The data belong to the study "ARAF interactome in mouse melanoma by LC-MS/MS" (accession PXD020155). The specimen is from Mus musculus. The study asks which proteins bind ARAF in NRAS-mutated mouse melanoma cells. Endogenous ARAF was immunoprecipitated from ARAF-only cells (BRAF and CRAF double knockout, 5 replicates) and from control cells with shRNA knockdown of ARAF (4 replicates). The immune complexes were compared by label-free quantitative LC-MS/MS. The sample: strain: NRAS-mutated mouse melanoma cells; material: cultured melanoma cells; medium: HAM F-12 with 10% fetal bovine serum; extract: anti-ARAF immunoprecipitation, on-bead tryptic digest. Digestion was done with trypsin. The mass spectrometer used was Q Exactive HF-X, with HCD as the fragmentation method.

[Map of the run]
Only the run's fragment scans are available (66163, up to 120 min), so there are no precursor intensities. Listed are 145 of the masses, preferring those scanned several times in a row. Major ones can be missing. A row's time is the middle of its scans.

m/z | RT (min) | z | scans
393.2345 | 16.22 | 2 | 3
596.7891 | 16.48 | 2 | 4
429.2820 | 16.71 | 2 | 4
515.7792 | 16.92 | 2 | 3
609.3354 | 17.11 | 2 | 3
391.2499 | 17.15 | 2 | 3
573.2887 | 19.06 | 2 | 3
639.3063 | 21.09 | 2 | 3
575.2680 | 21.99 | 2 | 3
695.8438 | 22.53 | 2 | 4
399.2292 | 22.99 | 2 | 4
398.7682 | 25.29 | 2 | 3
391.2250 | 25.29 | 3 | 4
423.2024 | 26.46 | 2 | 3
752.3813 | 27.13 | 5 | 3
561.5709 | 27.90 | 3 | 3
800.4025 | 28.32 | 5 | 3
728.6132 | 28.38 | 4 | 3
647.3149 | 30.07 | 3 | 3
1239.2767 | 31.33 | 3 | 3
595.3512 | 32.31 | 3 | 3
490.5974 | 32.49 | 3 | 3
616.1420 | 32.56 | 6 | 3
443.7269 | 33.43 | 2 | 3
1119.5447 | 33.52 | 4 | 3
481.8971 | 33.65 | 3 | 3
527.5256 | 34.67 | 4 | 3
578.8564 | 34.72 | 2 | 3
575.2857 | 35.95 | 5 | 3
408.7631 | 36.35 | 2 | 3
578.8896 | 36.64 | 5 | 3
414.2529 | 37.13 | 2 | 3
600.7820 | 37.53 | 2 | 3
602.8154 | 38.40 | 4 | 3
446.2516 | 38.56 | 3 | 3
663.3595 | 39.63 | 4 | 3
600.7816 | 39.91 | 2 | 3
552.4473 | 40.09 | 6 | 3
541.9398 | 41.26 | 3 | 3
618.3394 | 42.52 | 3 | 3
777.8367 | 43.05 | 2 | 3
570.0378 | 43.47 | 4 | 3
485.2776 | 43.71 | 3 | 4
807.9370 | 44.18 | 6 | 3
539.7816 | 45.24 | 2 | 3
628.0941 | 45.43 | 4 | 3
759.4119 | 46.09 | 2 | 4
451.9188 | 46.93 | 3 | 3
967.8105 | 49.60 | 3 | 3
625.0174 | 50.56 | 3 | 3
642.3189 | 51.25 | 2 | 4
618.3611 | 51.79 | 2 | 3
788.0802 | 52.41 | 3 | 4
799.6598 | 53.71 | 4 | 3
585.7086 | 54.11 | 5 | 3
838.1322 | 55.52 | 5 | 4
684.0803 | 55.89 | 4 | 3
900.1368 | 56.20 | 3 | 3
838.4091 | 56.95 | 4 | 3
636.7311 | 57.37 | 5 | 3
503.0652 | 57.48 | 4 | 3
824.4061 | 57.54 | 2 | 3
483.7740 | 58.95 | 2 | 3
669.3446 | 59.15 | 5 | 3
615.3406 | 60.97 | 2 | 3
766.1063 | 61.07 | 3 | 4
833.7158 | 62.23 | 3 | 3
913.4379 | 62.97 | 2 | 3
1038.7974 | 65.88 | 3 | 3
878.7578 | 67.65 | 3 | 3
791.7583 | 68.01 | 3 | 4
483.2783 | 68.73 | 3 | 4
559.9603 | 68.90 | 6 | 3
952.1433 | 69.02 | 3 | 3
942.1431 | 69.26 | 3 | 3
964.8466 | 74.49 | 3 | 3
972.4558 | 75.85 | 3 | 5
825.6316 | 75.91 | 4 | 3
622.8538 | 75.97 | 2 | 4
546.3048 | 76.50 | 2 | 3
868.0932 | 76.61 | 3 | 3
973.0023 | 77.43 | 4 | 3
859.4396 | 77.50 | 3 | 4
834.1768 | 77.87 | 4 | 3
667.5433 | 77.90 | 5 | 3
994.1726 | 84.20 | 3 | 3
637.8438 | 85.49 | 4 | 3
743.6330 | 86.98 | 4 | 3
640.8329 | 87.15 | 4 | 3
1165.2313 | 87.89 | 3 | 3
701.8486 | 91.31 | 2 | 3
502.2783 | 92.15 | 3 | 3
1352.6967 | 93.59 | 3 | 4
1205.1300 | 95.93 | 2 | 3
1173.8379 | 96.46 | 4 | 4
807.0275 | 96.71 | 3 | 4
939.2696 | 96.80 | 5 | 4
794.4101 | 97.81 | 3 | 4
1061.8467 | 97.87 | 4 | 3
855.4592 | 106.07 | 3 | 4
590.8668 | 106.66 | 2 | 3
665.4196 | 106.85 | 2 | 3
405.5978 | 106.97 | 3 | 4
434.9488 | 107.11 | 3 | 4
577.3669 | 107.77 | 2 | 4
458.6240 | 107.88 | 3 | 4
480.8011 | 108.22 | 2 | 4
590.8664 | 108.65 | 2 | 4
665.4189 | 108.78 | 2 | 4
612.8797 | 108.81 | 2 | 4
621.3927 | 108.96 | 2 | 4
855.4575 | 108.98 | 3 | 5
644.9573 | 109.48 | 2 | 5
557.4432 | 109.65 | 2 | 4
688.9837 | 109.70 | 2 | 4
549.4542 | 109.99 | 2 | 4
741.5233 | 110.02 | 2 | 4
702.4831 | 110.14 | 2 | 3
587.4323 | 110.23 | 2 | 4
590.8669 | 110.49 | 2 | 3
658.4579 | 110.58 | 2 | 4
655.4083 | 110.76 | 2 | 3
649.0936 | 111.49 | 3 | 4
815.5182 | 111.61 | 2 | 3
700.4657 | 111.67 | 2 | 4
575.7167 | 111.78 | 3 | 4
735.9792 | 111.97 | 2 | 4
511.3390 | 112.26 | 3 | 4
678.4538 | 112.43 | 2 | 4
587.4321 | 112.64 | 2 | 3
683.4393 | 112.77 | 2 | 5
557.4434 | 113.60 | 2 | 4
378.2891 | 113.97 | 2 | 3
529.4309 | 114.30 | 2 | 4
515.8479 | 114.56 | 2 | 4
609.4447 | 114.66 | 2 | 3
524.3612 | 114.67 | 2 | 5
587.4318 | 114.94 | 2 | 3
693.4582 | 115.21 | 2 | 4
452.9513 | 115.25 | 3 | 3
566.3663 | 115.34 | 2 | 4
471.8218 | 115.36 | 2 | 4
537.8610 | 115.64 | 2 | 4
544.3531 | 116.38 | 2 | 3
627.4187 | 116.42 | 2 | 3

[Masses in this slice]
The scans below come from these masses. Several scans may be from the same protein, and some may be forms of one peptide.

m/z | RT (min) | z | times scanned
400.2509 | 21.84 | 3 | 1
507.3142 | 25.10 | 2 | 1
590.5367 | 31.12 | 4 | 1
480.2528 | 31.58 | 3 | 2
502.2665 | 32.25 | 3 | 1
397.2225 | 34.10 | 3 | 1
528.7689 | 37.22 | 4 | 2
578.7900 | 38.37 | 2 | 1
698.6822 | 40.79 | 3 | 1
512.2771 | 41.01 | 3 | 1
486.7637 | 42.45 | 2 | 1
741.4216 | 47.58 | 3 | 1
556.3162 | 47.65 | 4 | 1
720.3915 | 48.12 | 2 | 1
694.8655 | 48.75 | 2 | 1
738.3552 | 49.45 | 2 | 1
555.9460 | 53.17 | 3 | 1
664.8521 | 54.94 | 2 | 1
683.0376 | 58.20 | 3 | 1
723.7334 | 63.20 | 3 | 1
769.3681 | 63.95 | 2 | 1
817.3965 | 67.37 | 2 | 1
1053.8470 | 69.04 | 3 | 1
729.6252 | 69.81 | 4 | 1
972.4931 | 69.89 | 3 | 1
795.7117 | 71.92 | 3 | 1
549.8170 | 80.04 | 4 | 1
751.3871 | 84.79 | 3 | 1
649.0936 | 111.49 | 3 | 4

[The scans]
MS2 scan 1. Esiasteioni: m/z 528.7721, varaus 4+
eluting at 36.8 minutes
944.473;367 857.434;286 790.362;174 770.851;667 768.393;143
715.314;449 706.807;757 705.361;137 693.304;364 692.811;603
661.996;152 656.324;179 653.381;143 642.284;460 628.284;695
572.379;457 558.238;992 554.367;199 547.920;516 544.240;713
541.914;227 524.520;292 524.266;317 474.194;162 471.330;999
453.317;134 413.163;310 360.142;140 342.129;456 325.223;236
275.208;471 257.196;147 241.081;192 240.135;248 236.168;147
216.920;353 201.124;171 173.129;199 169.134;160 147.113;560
Proposed sequence: S(+79.97)ETAPAAPAAPAPAEKTPVKK
Certainty: 15%
Alternatives: SETAPAAPAAPAPAEKT(+79.97)PVKK (10%)
These differ only in where the modification sits.
Marked peaks for the first candidate: {"y1+": 147.113, "y4++": 236.168, "internal APA": 240.135, "y2-H2O+": 257.196, "y2+": 275.208, "internal PVK": 325.223, "y4-H2O+": 453.317, "y4+": 471.330, "precursor-H2O++++": 524.266, "precursor-NH3++++": 524.520, "y5-H2O+": 554.367, "y5+": 572.379, "b16++": 770.851}

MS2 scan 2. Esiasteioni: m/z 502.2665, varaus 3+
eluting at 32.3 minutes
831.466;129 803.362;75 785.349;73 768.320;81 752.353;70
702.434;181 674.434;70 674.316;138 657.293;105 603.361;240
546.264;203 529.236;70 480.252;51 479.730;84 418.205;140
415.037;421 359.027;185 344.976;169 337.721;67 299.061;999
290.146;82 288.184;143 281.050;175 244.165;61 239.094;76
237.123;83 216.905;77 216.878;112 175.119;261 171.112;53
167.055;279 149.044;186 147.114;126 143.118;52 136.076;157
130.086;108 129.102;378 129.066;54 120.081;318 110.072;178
Proposed sequence: FSRVLVEQQQDR
Certainty: 99%
Marked peaks: {"immonium F": 120.081, "y1+": 175.119, "y2+": 290.146, "y3+": 418.205, "y4-NH3+": 529.236, "y4+": 546.264, "b5+": 603.361, "y5-NH3+": 657.293, "y5+": 674.316, "a6+": 674.434, "b6+": 702.434, "y6-H2O+": 785.349, "y6+": 803.362, "b7+": 831.466}

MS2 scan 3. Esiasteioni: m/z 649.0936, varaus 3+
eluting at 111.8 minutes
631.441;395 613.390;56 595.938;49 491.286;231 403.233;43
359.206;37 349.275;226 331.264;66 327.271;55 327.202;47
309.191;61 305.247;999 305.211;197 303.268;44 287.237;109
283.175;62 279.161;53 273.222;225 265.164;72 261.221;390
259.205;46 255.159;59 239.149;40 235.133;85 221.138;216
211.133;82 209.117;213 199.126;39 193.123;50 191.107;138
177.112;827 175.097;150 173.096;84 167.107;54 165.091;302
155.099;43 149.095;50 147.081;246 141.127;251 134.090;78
Proposed sequence: no reliable match

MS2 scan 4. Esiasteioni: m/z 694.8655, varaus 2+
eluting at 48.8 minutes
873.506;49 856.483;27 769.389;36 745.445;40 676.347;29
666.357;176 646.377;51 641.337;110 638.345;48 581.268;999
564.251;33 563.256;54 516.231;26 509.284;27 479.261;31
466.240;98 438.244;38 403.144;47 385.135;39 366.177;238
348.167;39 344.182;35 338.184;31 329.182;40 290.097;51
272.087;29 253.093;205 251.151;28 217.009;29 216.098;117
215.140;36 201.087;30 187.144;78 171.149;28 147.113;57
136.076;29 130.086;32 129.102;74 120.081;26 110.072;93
Proposed sequence: (+42.01)-ASSDIQVKELEK
Certainty: 90%
Marked peaks: {"y1-H2O+": 129.102, "y1-NH3+": 130.086, "y1+": 147.113, "b2+": 201.087, "b4-H2O+": 385.135, "b4+": 403.144, "b5+": 516.231, "y11++": 638.345, "y5+": 646.377, "y6+": 745.445, "y7-NH3+": 856.483, "y7+": 873.506}

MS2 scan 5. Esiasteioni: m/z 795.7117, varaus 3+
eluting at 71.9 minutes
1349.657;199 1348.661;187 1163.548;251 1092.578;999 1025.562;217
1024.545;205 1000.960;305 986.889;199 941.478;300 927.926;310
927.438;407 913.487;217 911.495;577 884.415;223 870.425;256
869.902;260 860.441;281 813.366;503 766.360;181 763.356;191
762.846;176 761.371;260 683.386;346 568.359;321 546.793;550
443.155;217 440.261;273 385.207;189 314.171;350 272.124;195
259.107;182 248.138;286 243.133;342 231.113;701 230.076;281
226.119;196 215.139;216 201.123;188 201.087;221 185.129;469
Proposed sequence: LAEAFDITDDSDPFNVRSSASK
Certainty: 90%
Marked peaks: {"b2+": 185.129, "internal AEA": 272.124, "b3+": 314.171, "b4+": 385.207, "y10++": 546.793, "y14++": 762.846, "y15++": 813.366, "y16++": 869.902, "y17++": 927.438, "y18++": 1000.960, "y10+": 1092.578}

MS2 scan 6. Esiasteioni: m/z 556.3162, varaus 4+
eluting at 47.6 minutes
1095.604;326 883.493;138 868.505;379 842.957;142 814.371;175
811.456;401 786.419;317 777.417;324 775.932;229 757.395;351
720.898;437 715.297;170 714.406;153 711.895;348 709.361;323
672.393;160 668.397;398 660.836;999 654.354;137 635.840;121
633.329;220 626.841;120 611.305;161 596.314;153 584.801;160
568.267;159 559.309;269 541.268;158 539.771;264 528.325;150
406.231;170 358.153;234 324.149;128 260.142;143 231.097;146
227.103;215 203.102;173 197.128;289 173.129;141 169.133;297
Proposed sequence: TVKETIPVMKPTQTPPEVVK
Certainty: 90%
Marked peaks: {"y3++": 173.129, "b5+": 559.309, "y6+": 668.397, "b6+": 672.393, "y14++": 775.932, "b8+": 868.505, "y10+": 1095.604}
Likely also present: HWPFM(+15.99)VVNDAGRPK, charge 3, m/z 557.28; its peaks: y5+ 528.325, b4+ 568.267, b5+ 715.297, y7+ 757.395, b6+ 814.371

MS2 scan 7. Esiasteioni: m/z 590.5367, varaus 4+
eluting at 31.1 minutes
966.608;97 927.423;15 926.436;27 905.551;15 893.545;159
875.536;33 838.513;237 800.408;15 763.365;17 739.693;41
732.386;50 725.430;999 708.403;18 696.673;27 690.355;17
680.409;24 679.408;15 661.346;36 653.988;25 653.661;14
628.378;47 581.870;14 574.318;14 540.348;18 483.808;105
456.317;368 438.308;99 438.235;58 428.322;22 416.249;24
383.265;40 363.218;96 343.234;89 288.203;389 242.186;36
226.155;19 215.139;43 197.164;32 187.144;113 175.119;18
Proposed sequence: unassigned
Seems to contain ions of: TLKLPPKDLR, charge 2, m/z 590.87; its peaks: y1+ 175.119, b2+ 215.139, y2+ 288.203, b3+ 343.234, b4+ 456.317, y5+ 628.378, y6+ 725.430, y7+ 838.513, b8+ 893.545, y8+ 966.608

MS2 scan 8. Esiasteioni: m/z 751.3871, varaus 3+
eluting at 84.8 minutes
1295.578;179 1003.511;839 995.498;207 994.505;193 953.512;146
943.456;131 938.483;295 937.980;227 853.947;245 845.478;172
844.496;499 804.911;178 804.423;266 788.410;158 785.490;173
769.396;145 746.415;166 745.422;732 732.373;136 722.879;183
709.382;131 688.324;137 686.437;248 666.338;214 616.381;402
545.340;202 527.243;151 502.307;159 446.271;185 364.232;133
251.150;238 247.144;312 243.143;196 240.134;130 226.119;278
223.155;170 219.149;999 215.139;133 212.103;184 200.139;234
Proposed sequence: FVSDVEKEMETLVEAVNKGK
Certainty: 90%
Marked peaks: {"internal TL": 215.139, "a2+": 219.149, "internal NK": 243.143, "b2+": 247.144, "y4+": 446.271, "y5+": 545.340, "y6+": 616.381, "y7+": 745.422, "y14++": 788.410, "y8+": 844.496, "y18-H2O++": 994.505, "y18++": 1003.511, "b11+": 1295.578}

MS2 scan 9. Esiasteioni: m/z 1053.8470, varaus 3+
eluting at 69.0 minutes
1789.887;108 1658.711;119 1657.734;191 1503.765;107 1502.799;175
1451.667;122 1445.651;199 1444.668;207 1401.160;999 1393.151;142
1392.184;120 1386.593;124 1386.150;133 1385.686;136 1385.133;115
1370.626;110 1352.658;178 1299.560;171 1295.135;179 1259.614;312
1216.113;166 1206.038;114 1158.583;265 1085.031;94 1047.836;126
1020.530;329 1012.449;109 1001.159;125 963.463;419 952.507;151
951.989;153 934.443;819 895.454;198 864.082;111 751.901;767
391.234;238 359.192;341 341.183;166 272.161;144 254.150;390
Proposed sequence: ASLSPDASDFEHITADTPSRPLSATSNPFK
Certainty: 90%
Marked peaks: {"b3-H2O+": 254.150, "b3+": 272.161, "b4-H2O+": 341.183, "b4+": 359.192, "y3+": 391.234, "y14++": 751.901, "y17++": 895.454, "y18++": 951.989, "y27+++": 963.463, "y28+++": 1001.159, "y19++": 1020.530, "precursor-H2O+++": 1047.836, "y21++": 1158.583, "y22++": 1216.113, "y23++": 1259.614, "y24++": 1295.135, "y25++": 1352.658, "b13+": 1370.626, "b27++": 1385.133, "y26-H2O++": 1392.184, "y26++": 1401.160, "y27++": 1444.668, "y14+": 1502.799, "b16+": 1657.734, "y17+": 1789.887}

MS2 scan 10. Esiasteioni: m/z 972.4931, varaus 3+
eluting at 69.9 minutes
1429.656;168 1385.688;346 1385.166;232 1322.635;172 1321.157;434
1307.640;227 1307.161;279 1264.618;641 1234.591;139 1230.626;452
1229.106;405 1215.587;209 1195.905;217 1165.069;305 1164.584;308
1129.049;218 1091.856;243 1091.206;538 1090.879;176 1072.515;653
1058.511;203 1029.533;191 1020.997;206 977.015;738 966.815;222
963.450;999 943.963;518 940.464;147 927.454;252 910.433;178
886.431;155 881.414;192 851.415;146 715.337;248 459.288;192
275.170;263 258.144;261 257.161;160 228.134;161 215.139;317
Proposed sequence: LAYGTGREDIRPEEIADQELAEAIQK
Certainty: 90%
Marked peaks: {"y2-H2O+": 257.161, "y2-NH3+": 258.144, "y2+": 275.170, "y4+": 459.288, "b17++": 943.963, "b9+": 963.450, "precursor-NH3+++": 966.815, "y17++": 977.015, "b10-H2O+": 1058.511, "b19++": 1072.515, "b20++": 1129.049, "b21++": 1164.584, "b22++": 1229.106, "b23++": 1264.618, "b24++": 1321.157, "b25++": 1385.166}

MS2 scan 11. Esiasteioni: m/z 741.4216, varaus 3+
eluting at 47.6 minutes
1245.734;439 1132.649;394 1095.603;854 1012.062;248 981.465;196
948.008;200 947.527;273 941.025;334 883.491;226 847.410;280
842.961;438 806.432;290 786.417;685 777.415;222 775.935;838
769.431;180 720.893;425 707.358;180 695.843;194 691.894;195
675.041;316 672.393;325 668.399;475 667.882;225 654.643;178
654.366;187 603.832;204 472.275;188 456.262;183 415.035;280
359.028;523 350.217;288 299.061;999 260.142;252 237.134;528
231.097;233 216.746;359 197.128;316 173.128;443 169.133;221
Same neutral mass as scan 6, in a different charge state and at about the same time. Recurring here: scan 6's b6+, y3++, y6+, y10+ and y14++.
Proposed sequence: TVKETIPVMKPTQTPPEVVK
Certainty: 90%
Marked peaks: {"y3++": 173.128, "internal PVMK": 456.262, "internal KETI": 472.275, "y11-NH3++": 603.832, "b12-H2O++": 654.366, "y6+": 668.399, "b6+": 672.393, "y14++": 775.935, "y17++": 947.527, "y10+": 1095.603}

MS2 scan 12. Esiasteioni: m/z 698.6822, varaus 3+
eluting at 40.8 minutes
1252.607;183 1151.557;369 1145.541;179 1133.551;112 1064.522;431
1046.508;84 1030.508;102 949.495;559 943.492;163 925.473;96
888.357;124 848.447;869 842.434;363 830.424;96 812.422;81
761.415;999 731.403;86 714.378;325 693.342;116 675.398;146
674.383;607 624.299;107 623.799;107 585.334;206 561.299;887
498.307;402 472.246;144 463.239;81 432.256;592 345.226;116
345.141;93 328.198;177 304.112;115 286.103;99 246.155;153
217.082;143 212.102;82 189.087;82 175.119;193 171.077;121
Proposed sequence: KAQGLSEQTSDTSSLESVAR
Certainty: 99%
Marked peaks: {"internal TS-H2O": 171.077, "y1+": 175.119, "internal TS": 189.087, "internal SE": 217.082, "y2+": 246.155, "internal TSD-H2O": 286.103, "internal TSD": 304.112, "b3+": 328.198, "internal SEQ": 345.141, "y3+": 345.226, "y4+": 432.256, "b9-H2O++": 463.239, "b9++": 472.246, "b5+": 498.307, "y5+": 561.299, "b6+": 585.334, "b12++": 623.799, "b12++ iso1": 624.299, "y6+": 674.383, "b7+": 714.378, "y7+": 761.415, "b8+": 842.434, "y8+": 848.447, "b9-H2O+": 925.473, "b9+": 943.492, "y9+": 949.495, "b10+": 1030.508, "y10-H2O+": 1046.508, "y10+": 1064.522, "y11-H2O+": 1133.551, "b11+": 1145.541, "y11+": 1151.557, "y12+": 1252.607}

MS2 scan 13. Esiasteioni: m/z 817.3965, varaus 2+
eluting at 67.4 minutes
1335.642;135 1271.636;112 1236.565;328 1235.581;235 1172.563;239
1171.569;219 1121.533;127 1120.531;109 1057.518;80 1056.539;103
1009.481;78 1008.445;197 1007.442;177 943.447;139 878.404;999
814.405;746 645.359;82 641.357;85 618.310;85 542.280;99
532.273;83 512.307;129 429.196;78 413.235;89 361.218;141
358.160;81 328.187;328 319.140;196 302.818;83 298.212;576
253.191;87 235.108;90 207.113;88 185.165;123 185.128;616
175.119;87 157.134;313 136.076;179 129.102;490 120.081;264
Proposed sequence: no confident match
Seems to contain ions of: AILVDLEPGTM(+15.99)DSVR, charge 2, m/z 816.42; its peaks: y1+ 175.119, b2+ 185.128, b3+ 298.212, y3+ 361.218, b5+ 512.307, y8+ 878.404, y9+ 1007.442, y10+ 1120.531

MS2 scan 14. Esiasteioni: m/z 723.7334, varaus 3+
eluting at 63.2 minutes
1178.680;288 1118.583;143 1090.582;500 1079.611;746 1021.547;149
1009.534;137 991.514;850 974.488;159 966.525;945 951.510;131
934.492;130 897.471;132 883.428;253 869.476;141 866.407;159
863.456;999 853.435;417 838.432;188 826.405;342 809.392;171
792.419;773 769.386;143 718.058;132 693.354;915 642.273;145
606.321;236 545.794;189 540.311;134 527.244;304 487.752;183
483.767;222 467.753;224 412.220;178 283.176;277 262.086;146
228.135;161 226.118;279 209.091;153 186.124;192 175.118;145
Proposed sequence: KPAGPSVSELIVQAVSSSKER
Certainty: 99%
Marked peaks: {"y1+": 175.118, "internal PAG": 226.118, "internal VQ": 228.135, "b10++": 483.767, "y9-NH3++": 487.752, "b11++": 540.311, "y10++": 545.794, "y5+": 606.321, "y6+": 693.354, "precursor-NH3+++": 718.058, "y7+": 792.419, "b9+": 853.435, "y8+": 863.456, "b18++": 869.476, "b10+": 966.525, "y9-NH3+": 974.488, "y9+": 991.514, "b11+": 1079.611, "y10+": 1090.582, "b12+": 1178.680}

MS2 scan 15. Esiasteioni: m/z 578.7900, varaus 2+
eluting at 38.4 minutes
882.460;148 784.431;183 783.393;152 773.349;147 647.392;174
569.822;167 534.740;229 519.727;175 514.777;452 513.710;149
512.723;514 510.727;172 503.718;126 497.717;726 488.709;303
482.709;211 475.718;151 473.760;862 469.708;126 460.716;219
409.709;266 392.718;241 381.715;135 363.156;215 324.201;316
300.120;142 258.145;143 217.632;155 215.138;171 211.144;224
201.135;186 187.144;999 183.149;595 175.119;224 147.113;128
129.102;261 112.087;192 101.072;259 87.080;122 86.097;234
Proposed sequence: AAQLTYNYGR
Certainty: 60%
Marked peaks: {"immonium L/I": 86.097, "immonium Q": 101.072, "immonium R-NH3": 112.087, "y1+": 175.119, "y6+": 773.349}

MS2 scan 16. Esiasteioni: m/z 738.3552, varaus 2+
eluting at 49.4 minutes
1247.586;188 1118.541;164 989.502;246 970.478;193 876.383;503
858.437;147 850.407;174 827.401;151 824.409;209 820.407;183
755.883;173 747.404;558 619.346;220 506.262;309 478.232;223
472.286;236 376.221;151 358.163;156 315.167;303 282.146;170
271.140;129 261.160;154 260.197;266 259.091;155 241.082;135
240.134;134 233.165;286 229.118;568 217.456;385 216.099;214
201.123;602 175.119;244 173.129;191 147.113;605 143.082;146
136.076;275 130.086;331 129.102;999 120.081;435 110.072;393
Proposed sequence: VEEENQGAIDMIK
Certainty: 99%
Marked peaks: {"y1-H2O+": 129.102, "y1-NH3+": 130.086, "y1+": 147.113, "a2+": 201.123, "b2+": 229.118, "y2+": 260.197, "b3+": 358.163, "y4+": 506.262, "y5+": 619.346, "y7+": 747.404, "y8-NH3+": 858.437, "y9+": 989.502, "y10+": 1118.541, "y11+": 1247.586}

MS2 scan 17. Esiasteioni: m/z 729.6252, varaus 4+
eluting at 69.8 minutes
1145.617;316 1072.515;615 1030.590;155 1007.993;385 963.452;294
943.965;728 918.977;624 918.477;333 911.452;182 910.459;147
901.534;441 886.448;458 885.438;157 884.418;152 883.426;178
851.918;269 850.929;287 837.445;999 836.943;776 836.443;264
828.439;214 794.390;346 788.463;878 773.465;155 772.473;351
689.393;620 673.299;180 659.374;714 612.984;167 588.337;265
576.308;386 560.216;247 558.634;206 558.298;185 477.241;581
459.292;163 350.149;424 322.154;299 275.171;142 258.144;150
The same neutral mass as scan 10, at another charge and at about the same time. Recurring here: scan 10's b9+, b17++, b19++, y2+ and y4+.
Proposed sequence: LAYGTGREDIRPEEIADQELAEAIQK
Certainty: 90%
Marked peaks: {"y2-NH3+": 258.144, "y2+": 275.171, "y4+": 459.292, "y5+": 588.337, "y6+": 659.374, "b14++": 794.390, "b15++": 850.929, "b16++": 886.448, "b17++": 943.965, "b9+": 963.452, "b18++": 1007.993, "b19++": 1072.515}

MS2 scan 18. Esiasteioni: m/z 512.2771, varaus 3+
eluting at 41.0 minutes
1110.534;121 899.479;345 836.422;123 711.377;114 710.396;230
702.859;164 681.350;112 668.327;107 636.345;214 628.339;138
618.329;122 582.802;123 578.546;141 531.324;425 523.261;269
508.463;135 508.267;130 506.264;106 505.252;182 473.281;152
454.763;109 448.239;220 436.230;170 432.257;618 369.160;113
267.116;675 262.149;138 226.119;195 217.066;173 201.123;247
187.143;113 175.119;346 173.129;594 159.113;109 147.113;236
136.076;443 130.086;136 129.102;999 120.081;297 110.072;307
Proposed sequence: ITMTIRDRPFER
Certainty: 90%
Marked peaks: {"immonium F": 120.081, "y1+": 175.119, "a2+": 187.143, "y3++": 226.119, "precursor-H2O+++": 506.264, "y11-NH3++": 702.859, "y11++": 711.377}

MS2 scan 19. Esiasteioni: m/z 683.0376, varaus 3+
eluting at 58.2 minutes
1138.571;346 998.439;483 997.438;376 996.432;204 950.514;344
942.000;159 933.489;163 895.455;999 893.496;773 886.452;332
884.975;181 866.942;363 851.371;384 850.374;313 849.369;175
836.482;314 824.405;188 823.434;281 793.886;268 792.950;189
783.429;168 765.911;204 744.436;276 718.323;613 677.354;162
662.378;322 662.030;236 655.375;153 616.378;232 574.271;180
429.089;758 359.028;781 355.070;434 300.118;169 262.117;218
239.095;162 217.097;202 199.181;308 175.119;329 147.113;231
Proposed sequence: FNNSSLRIEELQEALRK
Certainty: 90%
Marked peaks: {"y1+": 147.113, "b2+": 262.117, "y5+": 616.378, "precursor-NH3+++": 677.354, "y6+": 744.436, "y13++": 792.950, "y14++": 836.482, "y15-NH3++": 884.975, "y15++": 893.496, "b16-H2O++": 942.000, "y16++": 950.514}

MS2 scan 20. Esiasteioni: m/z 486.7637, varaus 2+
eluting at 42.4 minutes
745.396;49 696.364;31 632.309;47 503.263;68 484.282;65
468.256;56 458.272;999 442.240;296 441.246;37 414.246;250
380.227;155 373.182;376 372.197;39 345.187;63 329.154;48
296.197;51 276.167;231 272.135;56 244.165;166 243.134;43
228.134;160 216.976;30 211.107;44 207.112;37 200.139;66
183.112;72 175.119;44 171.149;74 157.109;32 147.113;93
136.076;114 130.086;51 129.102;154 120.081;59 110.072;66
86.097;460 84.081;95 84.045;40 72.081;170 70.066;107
Proposed sequence: LNIEMQPK
Certainty: 99%
Marked peaks: {"immonium P": 70.066, "immonium E-H2O": 84.045, "immonium K-NH3": 84.081, "immonium L/I": 86.097, "y1-H2O+": 129.102, "y1-NH3+": 130.086, "y1+": 147.113, "a2+": 200.139, "b2-NH3+": 211.107, "b2+": 228.134, "y2+": 244.165, "y4+": 503.263, "y5+": 632.309, "y6+": 745.396}

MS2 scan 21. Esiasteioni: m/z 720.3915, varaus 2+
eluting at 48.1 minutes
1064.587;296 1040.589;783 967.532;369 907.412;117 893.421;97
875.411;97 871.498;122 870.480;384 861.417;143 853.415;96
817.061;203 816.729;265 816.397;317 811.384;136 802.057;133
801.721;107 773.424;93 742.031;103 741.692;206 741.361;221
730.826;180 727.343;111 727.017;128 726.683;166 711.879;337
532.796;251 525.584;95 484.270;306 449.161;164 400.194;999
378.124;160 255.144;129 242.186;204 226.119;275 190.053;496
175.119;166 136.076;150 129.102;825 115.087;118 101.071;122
Proposed sequence: RQDPQVLSPFPR
Certainty: 60%
Marked peaks: {"immonium Q": 101.071, "y1+": 175.119, "y2-NH3+": 255.144, "b3+": 400.194, "precursor-NH3++": 711.879, "y9+": 1040.589}

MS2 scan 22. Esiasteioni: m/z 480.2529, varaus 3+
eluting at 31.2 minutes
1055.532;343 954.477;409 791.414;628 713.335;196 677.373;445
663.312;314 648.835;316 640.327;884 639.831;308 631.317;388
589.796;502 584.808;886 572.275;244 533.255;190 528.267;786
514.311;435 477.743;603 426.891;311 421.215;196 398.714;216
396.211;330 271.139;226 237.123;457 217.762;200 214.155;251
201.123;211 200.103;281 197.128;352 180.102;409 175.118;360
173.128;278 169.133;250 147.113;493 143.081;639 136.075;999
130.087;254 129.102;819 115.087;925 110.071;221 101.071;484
Proposed sequence: AAQLTYNYGRGPK
Certainty: 99%
Marked peaks: {"immonium Q": 101.071, "a2+": 115.087, "y1-H2O+": 129.102, "y1-NH3+": 130.087, "immonium Y": 136.075, "b2+": 143.081, "y1+": 147.113, "internal AQ": 200.103, "b3+": 271.139, "y7++": 396.211, "y8++": 477.743, "y5+": 514.311, "y9++": 528.267, "y10++": 584.808, "y11-H2O++": 639.831, "y11-NH3++": 640.327, "y11++": 648.835, "y6+": 677.373, "y7+": 791.414, "y8+": 954.477, "y9+": 1055.532}

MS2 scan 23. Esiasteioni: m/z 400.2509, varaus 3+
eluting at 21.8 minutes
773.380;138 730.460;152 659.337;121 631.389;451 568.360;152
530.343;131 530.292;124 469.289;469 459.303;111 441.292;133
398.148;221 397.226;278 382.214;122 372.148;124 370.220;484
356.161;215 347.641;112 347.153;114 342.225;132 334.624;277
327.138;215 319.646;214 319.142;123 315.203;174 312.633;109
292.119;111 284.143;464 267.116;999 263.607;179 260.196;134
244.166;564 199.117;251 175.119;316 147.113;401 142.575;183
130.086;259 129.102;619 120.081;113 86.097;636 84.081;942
Proposed sequence: RNVVVTAVRGK
Certainty: 99%
Marked peaks: {"immonium K-NH3": 84.081, "y1-H2O+": 129.102, "y1-NH3+": 130.086, "y1+": 147.113, "a3+": 342.225, "b3+": 370.220, "y4-H2O+": 441.292, "y4+": 459.303, "b4+": 469.289, "y5+": 530.343, "b5+": 568.360, "y6+": 631.389, "y7+": 730.460}

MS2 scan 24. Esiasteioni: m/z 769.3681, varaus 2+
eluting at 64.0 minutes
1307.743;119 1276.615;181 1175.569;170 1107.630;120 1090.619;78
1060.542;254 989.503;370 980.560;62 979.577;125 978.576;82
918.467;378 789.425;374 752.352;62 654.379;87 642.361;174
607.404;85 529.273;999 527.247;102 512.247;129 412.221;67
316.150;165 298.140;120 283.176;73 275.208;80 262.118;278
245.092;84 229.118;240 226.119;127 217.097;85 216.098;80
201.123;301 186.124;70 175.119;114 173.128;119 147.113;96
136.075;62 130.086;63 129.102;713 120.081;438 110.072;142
Proposed sequence: FNTDAAEFIPQER
Certainty: 99%
Marked peaks: {"immonium F": 120.081, "y1+": 175.119, "internal NT": 216.098, "internal PQ": 226.119, "b2-NH3+": 245.092, "b2+": 262.118, "y4-NH3+": 512.247, "y4+": 529.273, "y5+": 642.361, "y6+": 789.425, "y7+": 918.467, "y8+": 989.503, "y9+": 1060.542, "y10+": 1175.569, "y11+": 1276.615}

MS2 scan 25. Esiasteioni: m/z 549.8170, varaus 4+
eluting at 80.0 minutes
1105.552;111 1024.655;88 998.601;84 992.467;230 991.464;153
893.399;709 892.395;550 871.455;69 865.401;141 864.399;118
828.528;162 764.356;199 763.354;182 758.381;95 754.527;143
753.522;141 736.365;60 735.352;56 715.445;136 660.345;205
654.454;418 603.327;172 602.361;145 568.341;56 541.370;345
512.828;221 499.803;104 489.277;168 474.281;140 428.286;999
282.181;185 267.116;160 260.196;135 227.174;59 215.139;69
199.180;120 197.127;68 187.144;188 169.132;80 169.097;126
Proposed sequence: GTSQRLDLPDLPLSDLLKGR at M+2
Certainty: 40%
Marked peaks: {"y9++": 499.803, "b7+": 758.381, "b8+": 871.455, "y9+": 998.601}

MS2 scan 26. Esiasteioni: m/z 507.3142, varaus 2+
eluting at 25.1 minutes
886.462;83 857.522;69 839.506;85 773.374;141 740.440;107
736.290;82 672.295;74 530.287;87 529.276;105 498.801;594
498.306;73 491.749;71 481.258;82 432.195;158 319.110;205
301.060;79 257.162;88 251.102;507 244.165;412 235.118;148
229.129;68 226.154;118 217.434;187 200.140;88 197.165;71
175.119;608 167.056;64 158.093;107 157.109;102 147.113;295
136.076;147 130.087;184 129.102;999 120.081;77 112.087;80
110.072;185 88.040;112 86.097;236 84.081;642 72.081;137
Proposed sequence: RNVVVTAVR
Certainty: 90%
Marked peaks: {"immonium V": 72.081, "immonium R-NH3": 112.087, "y1-H2O+": 157.109, "y1-NH3+": 158.093, "y1+": 175.119, "y2-NH3+": 257.162, "precursor-H2O++": 498.306, "precursor-NH3++": 498.801, "b7+": 740.440, "b8+": 839.506, "y8+": 857.522}

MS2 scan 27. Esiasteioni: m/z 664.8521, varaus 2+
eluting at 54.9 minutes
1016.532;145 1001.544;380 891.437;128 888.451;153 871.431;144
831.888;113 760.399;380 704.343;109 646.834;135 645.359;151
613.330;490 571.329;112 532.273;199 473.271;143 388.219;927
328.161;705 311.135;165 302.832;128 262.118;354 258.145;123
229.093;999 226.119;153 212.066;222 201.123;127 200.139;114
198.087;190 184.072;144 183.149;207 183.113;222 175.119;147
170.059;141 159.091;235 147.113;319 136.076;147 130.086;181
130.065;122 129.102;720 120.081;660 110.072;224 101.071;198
Proposed sequence: NNVLQFPQPGSK
Certainty: 99%
Marked peaks: {"immonium Q": 101.071, "immonium F": 120.081, "y1-H2O+": 129.102, "y1-NH3+": 130.086, "y1+": 147.113, "b2-NH3+": 212.066, "internal PQ": 226.119, "b2+": 229.093, "b3-NH3+": 311.135, "b3+": 328.161, "y4+": 388.219, "y6+": 613.330, "y7+": 760.399, "y8-NH3+": 871.431, "y8+": 888.451, "y9+": 1001.544}

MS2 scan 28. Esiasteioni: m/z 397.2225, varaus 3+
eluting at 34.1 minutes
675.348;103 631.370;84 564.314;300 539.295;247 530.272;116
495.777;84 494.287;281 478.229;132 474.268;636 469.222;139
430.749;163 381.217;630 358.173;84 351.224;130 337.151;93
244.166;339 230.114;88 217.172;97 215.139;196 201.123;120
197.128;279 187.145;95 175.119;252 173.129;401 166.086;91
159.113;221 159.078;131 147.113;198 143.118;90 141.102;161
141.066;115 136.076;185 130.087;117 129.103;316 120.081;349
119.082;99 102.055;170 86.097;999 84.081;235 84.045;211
Proposed sequence: ELSVTISRER
Certainty: 99%
Marked peaks: {"immonium E-H2O": 84.045, "immonium L/I": 86.097, "a1+": 102.055, "y1+": 175.119, "a2+": 215.139, "y6++": 381.217, "y7++": 430.749, "y8++": 474.268}

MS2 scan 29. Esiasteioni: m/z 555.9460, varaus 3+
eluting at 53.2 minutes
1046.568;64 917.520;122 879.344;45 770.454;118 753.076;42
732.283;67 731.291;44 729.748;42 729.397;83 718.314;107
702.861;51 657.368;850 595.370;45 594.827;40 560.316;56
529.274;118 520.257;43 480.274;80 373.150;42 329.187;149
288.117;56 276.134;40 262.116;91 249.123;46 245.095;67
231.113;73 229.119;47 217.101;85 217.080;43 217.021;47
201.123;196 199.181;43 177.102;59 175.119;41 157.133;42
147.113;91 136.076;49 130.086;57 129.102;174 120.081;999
Against scan 24, the neutral mass is about 128.09 Da heavier. Recurring here: that scan's b2+. Moved by the same mass: that scan's y4+ to 657.368 (y5+ here), y5+ to 770.454 (y6+ here), y6+ to 917.520 (y7+ here), y7+ to 1046.568 (y8+ here).
Proposed sequence: FNTDAAEFIPQERK
Certainty: 99%
Marked peaks: {"immonium F": 120.081, "y1-H2O+": 129.102, "y1-NH3+": 130.086, "y1+": 147.113, "b2-NH3+": 245.095, "b2+": 262.116, "internal TDA": 288.117, "y5++": 329.187, "y4+": 560.316, "y10++": 594.827, "y5+": 657.368, "y12++": 702.861, "b7-NH3+": 732.283, "y6+": 770.454, "y7+": 917.520, "y8+": 1046.568}

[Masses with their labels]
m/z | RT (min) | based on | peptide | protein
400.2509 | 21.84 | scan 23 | RNVVVTAVRGK | Nfx1
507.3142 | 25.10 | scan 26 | RNVVVTAVR | Nfx1
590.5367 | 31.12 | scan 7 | not assigned | -
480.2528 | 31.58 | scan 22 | AAQLTYNYGRGPK | Nfx1
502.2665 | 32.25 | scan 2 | FSRVLVEQQQDR | Ddi2
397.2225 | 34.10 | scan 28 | ELSVTISRER | Specc1
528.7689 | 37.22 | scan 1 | S(+79.97)ETAPAAPAAPAPAEKTPVKK (only a guess) | H1-4, if the peptide is right
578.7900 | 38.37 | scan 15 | AAQLTYNYGR (uncertain) | Nfx1, if the peptide is right
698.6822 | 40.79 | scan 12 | KAQGLSEQTSDTSSLESVAR | Nfx1
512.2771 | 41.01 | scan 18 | ITMTIRDRPFER | Sdcbp
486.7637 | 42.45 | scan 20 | LNIEMQPK | Taf3
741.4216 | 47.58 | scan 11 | TVKETIPVMKPTQTPPEVVK | Taf3
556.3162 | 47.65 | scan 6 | TVKETIPVMKPTQTPPEVVK | Taf3
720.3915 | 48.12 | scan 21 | RQDPQVLSPFPR (uncertain) | Nfx1, if the peptide is right
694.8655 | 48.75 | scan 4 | (+42.01)-ASSDIQVKELEK | Stmn1
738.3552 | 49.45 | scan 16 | VEEENQGAIDMIK | Specc1
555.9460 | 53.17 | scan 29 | FNTDAAEFIPQERK | Nfx1
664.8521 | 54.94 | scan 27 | NNVLQFPQPGSK | Taf3
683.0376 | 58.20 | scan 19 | FNNSSLRIEELQEALRK | Hook3
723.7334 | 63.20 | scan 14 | KPAGPSVSELIVQAVSSSKER | H1-1
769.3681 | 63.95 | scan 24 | FNTDAAEFIPQER | Nfx1
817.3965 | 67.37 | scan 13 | not assigned | -
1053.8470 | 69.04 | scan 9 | ASLSPDASDFEHITADTPSRPLSATSNPFK | Specc1
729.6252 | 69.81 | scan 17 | LAYGTGREDIRPEEIADQELAEAIQK | Ddi2
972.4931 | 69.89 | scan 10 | LAYGTGREDIRPEEIADQELAEAIQK | Ddi2
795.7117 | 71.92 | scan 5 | LAEAFDITDDSDPFNVRSSASK | Nfx1
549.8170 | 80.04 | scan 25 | GTSQRLDLPDLPLSDLLKGR at M+2 (only a guess) | Specc1, if the peptide is right
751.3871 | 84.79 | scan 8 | FVSDVEKEMETLVEAVNKGK | Nfx1
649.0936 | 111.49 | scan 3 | not assigned | -

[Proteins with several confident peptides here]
- Scans 2, 10 and 17: 2 peptides of Protein DDI1 homolog 2 (Ddi2, A2ADY9). These scans cover residues 171-182 and 364-389 of its 399 residues.
- Scans 5, 8, 12, 22, 23, 24, 26 and 29: 8 peptides of Transcriptional repressor NF-X1 (Nfx1, B1AY10). These scans cover residues 13-26, 117-136, 168-180, 954-975, 990-1009 and 1048-1058 of its 1114 residues. Scans 15 and 21 may belong here too.
- Scans 6, 11, 20 and 27: 3 peptides of Transcription initiation factor TFIID subunit 3 (Taf3, Q5HZG4). These scans cover residues 104-115 and 352-379 of its 932 residues.
- Scans 9, 16 and 28: 3 peptides of Cytospin-B (Specc1, Q5SXY1). These scans cover residues 109-118, 321-350 and 497-509 of its 1067 residues. Scan 25 may belong here too.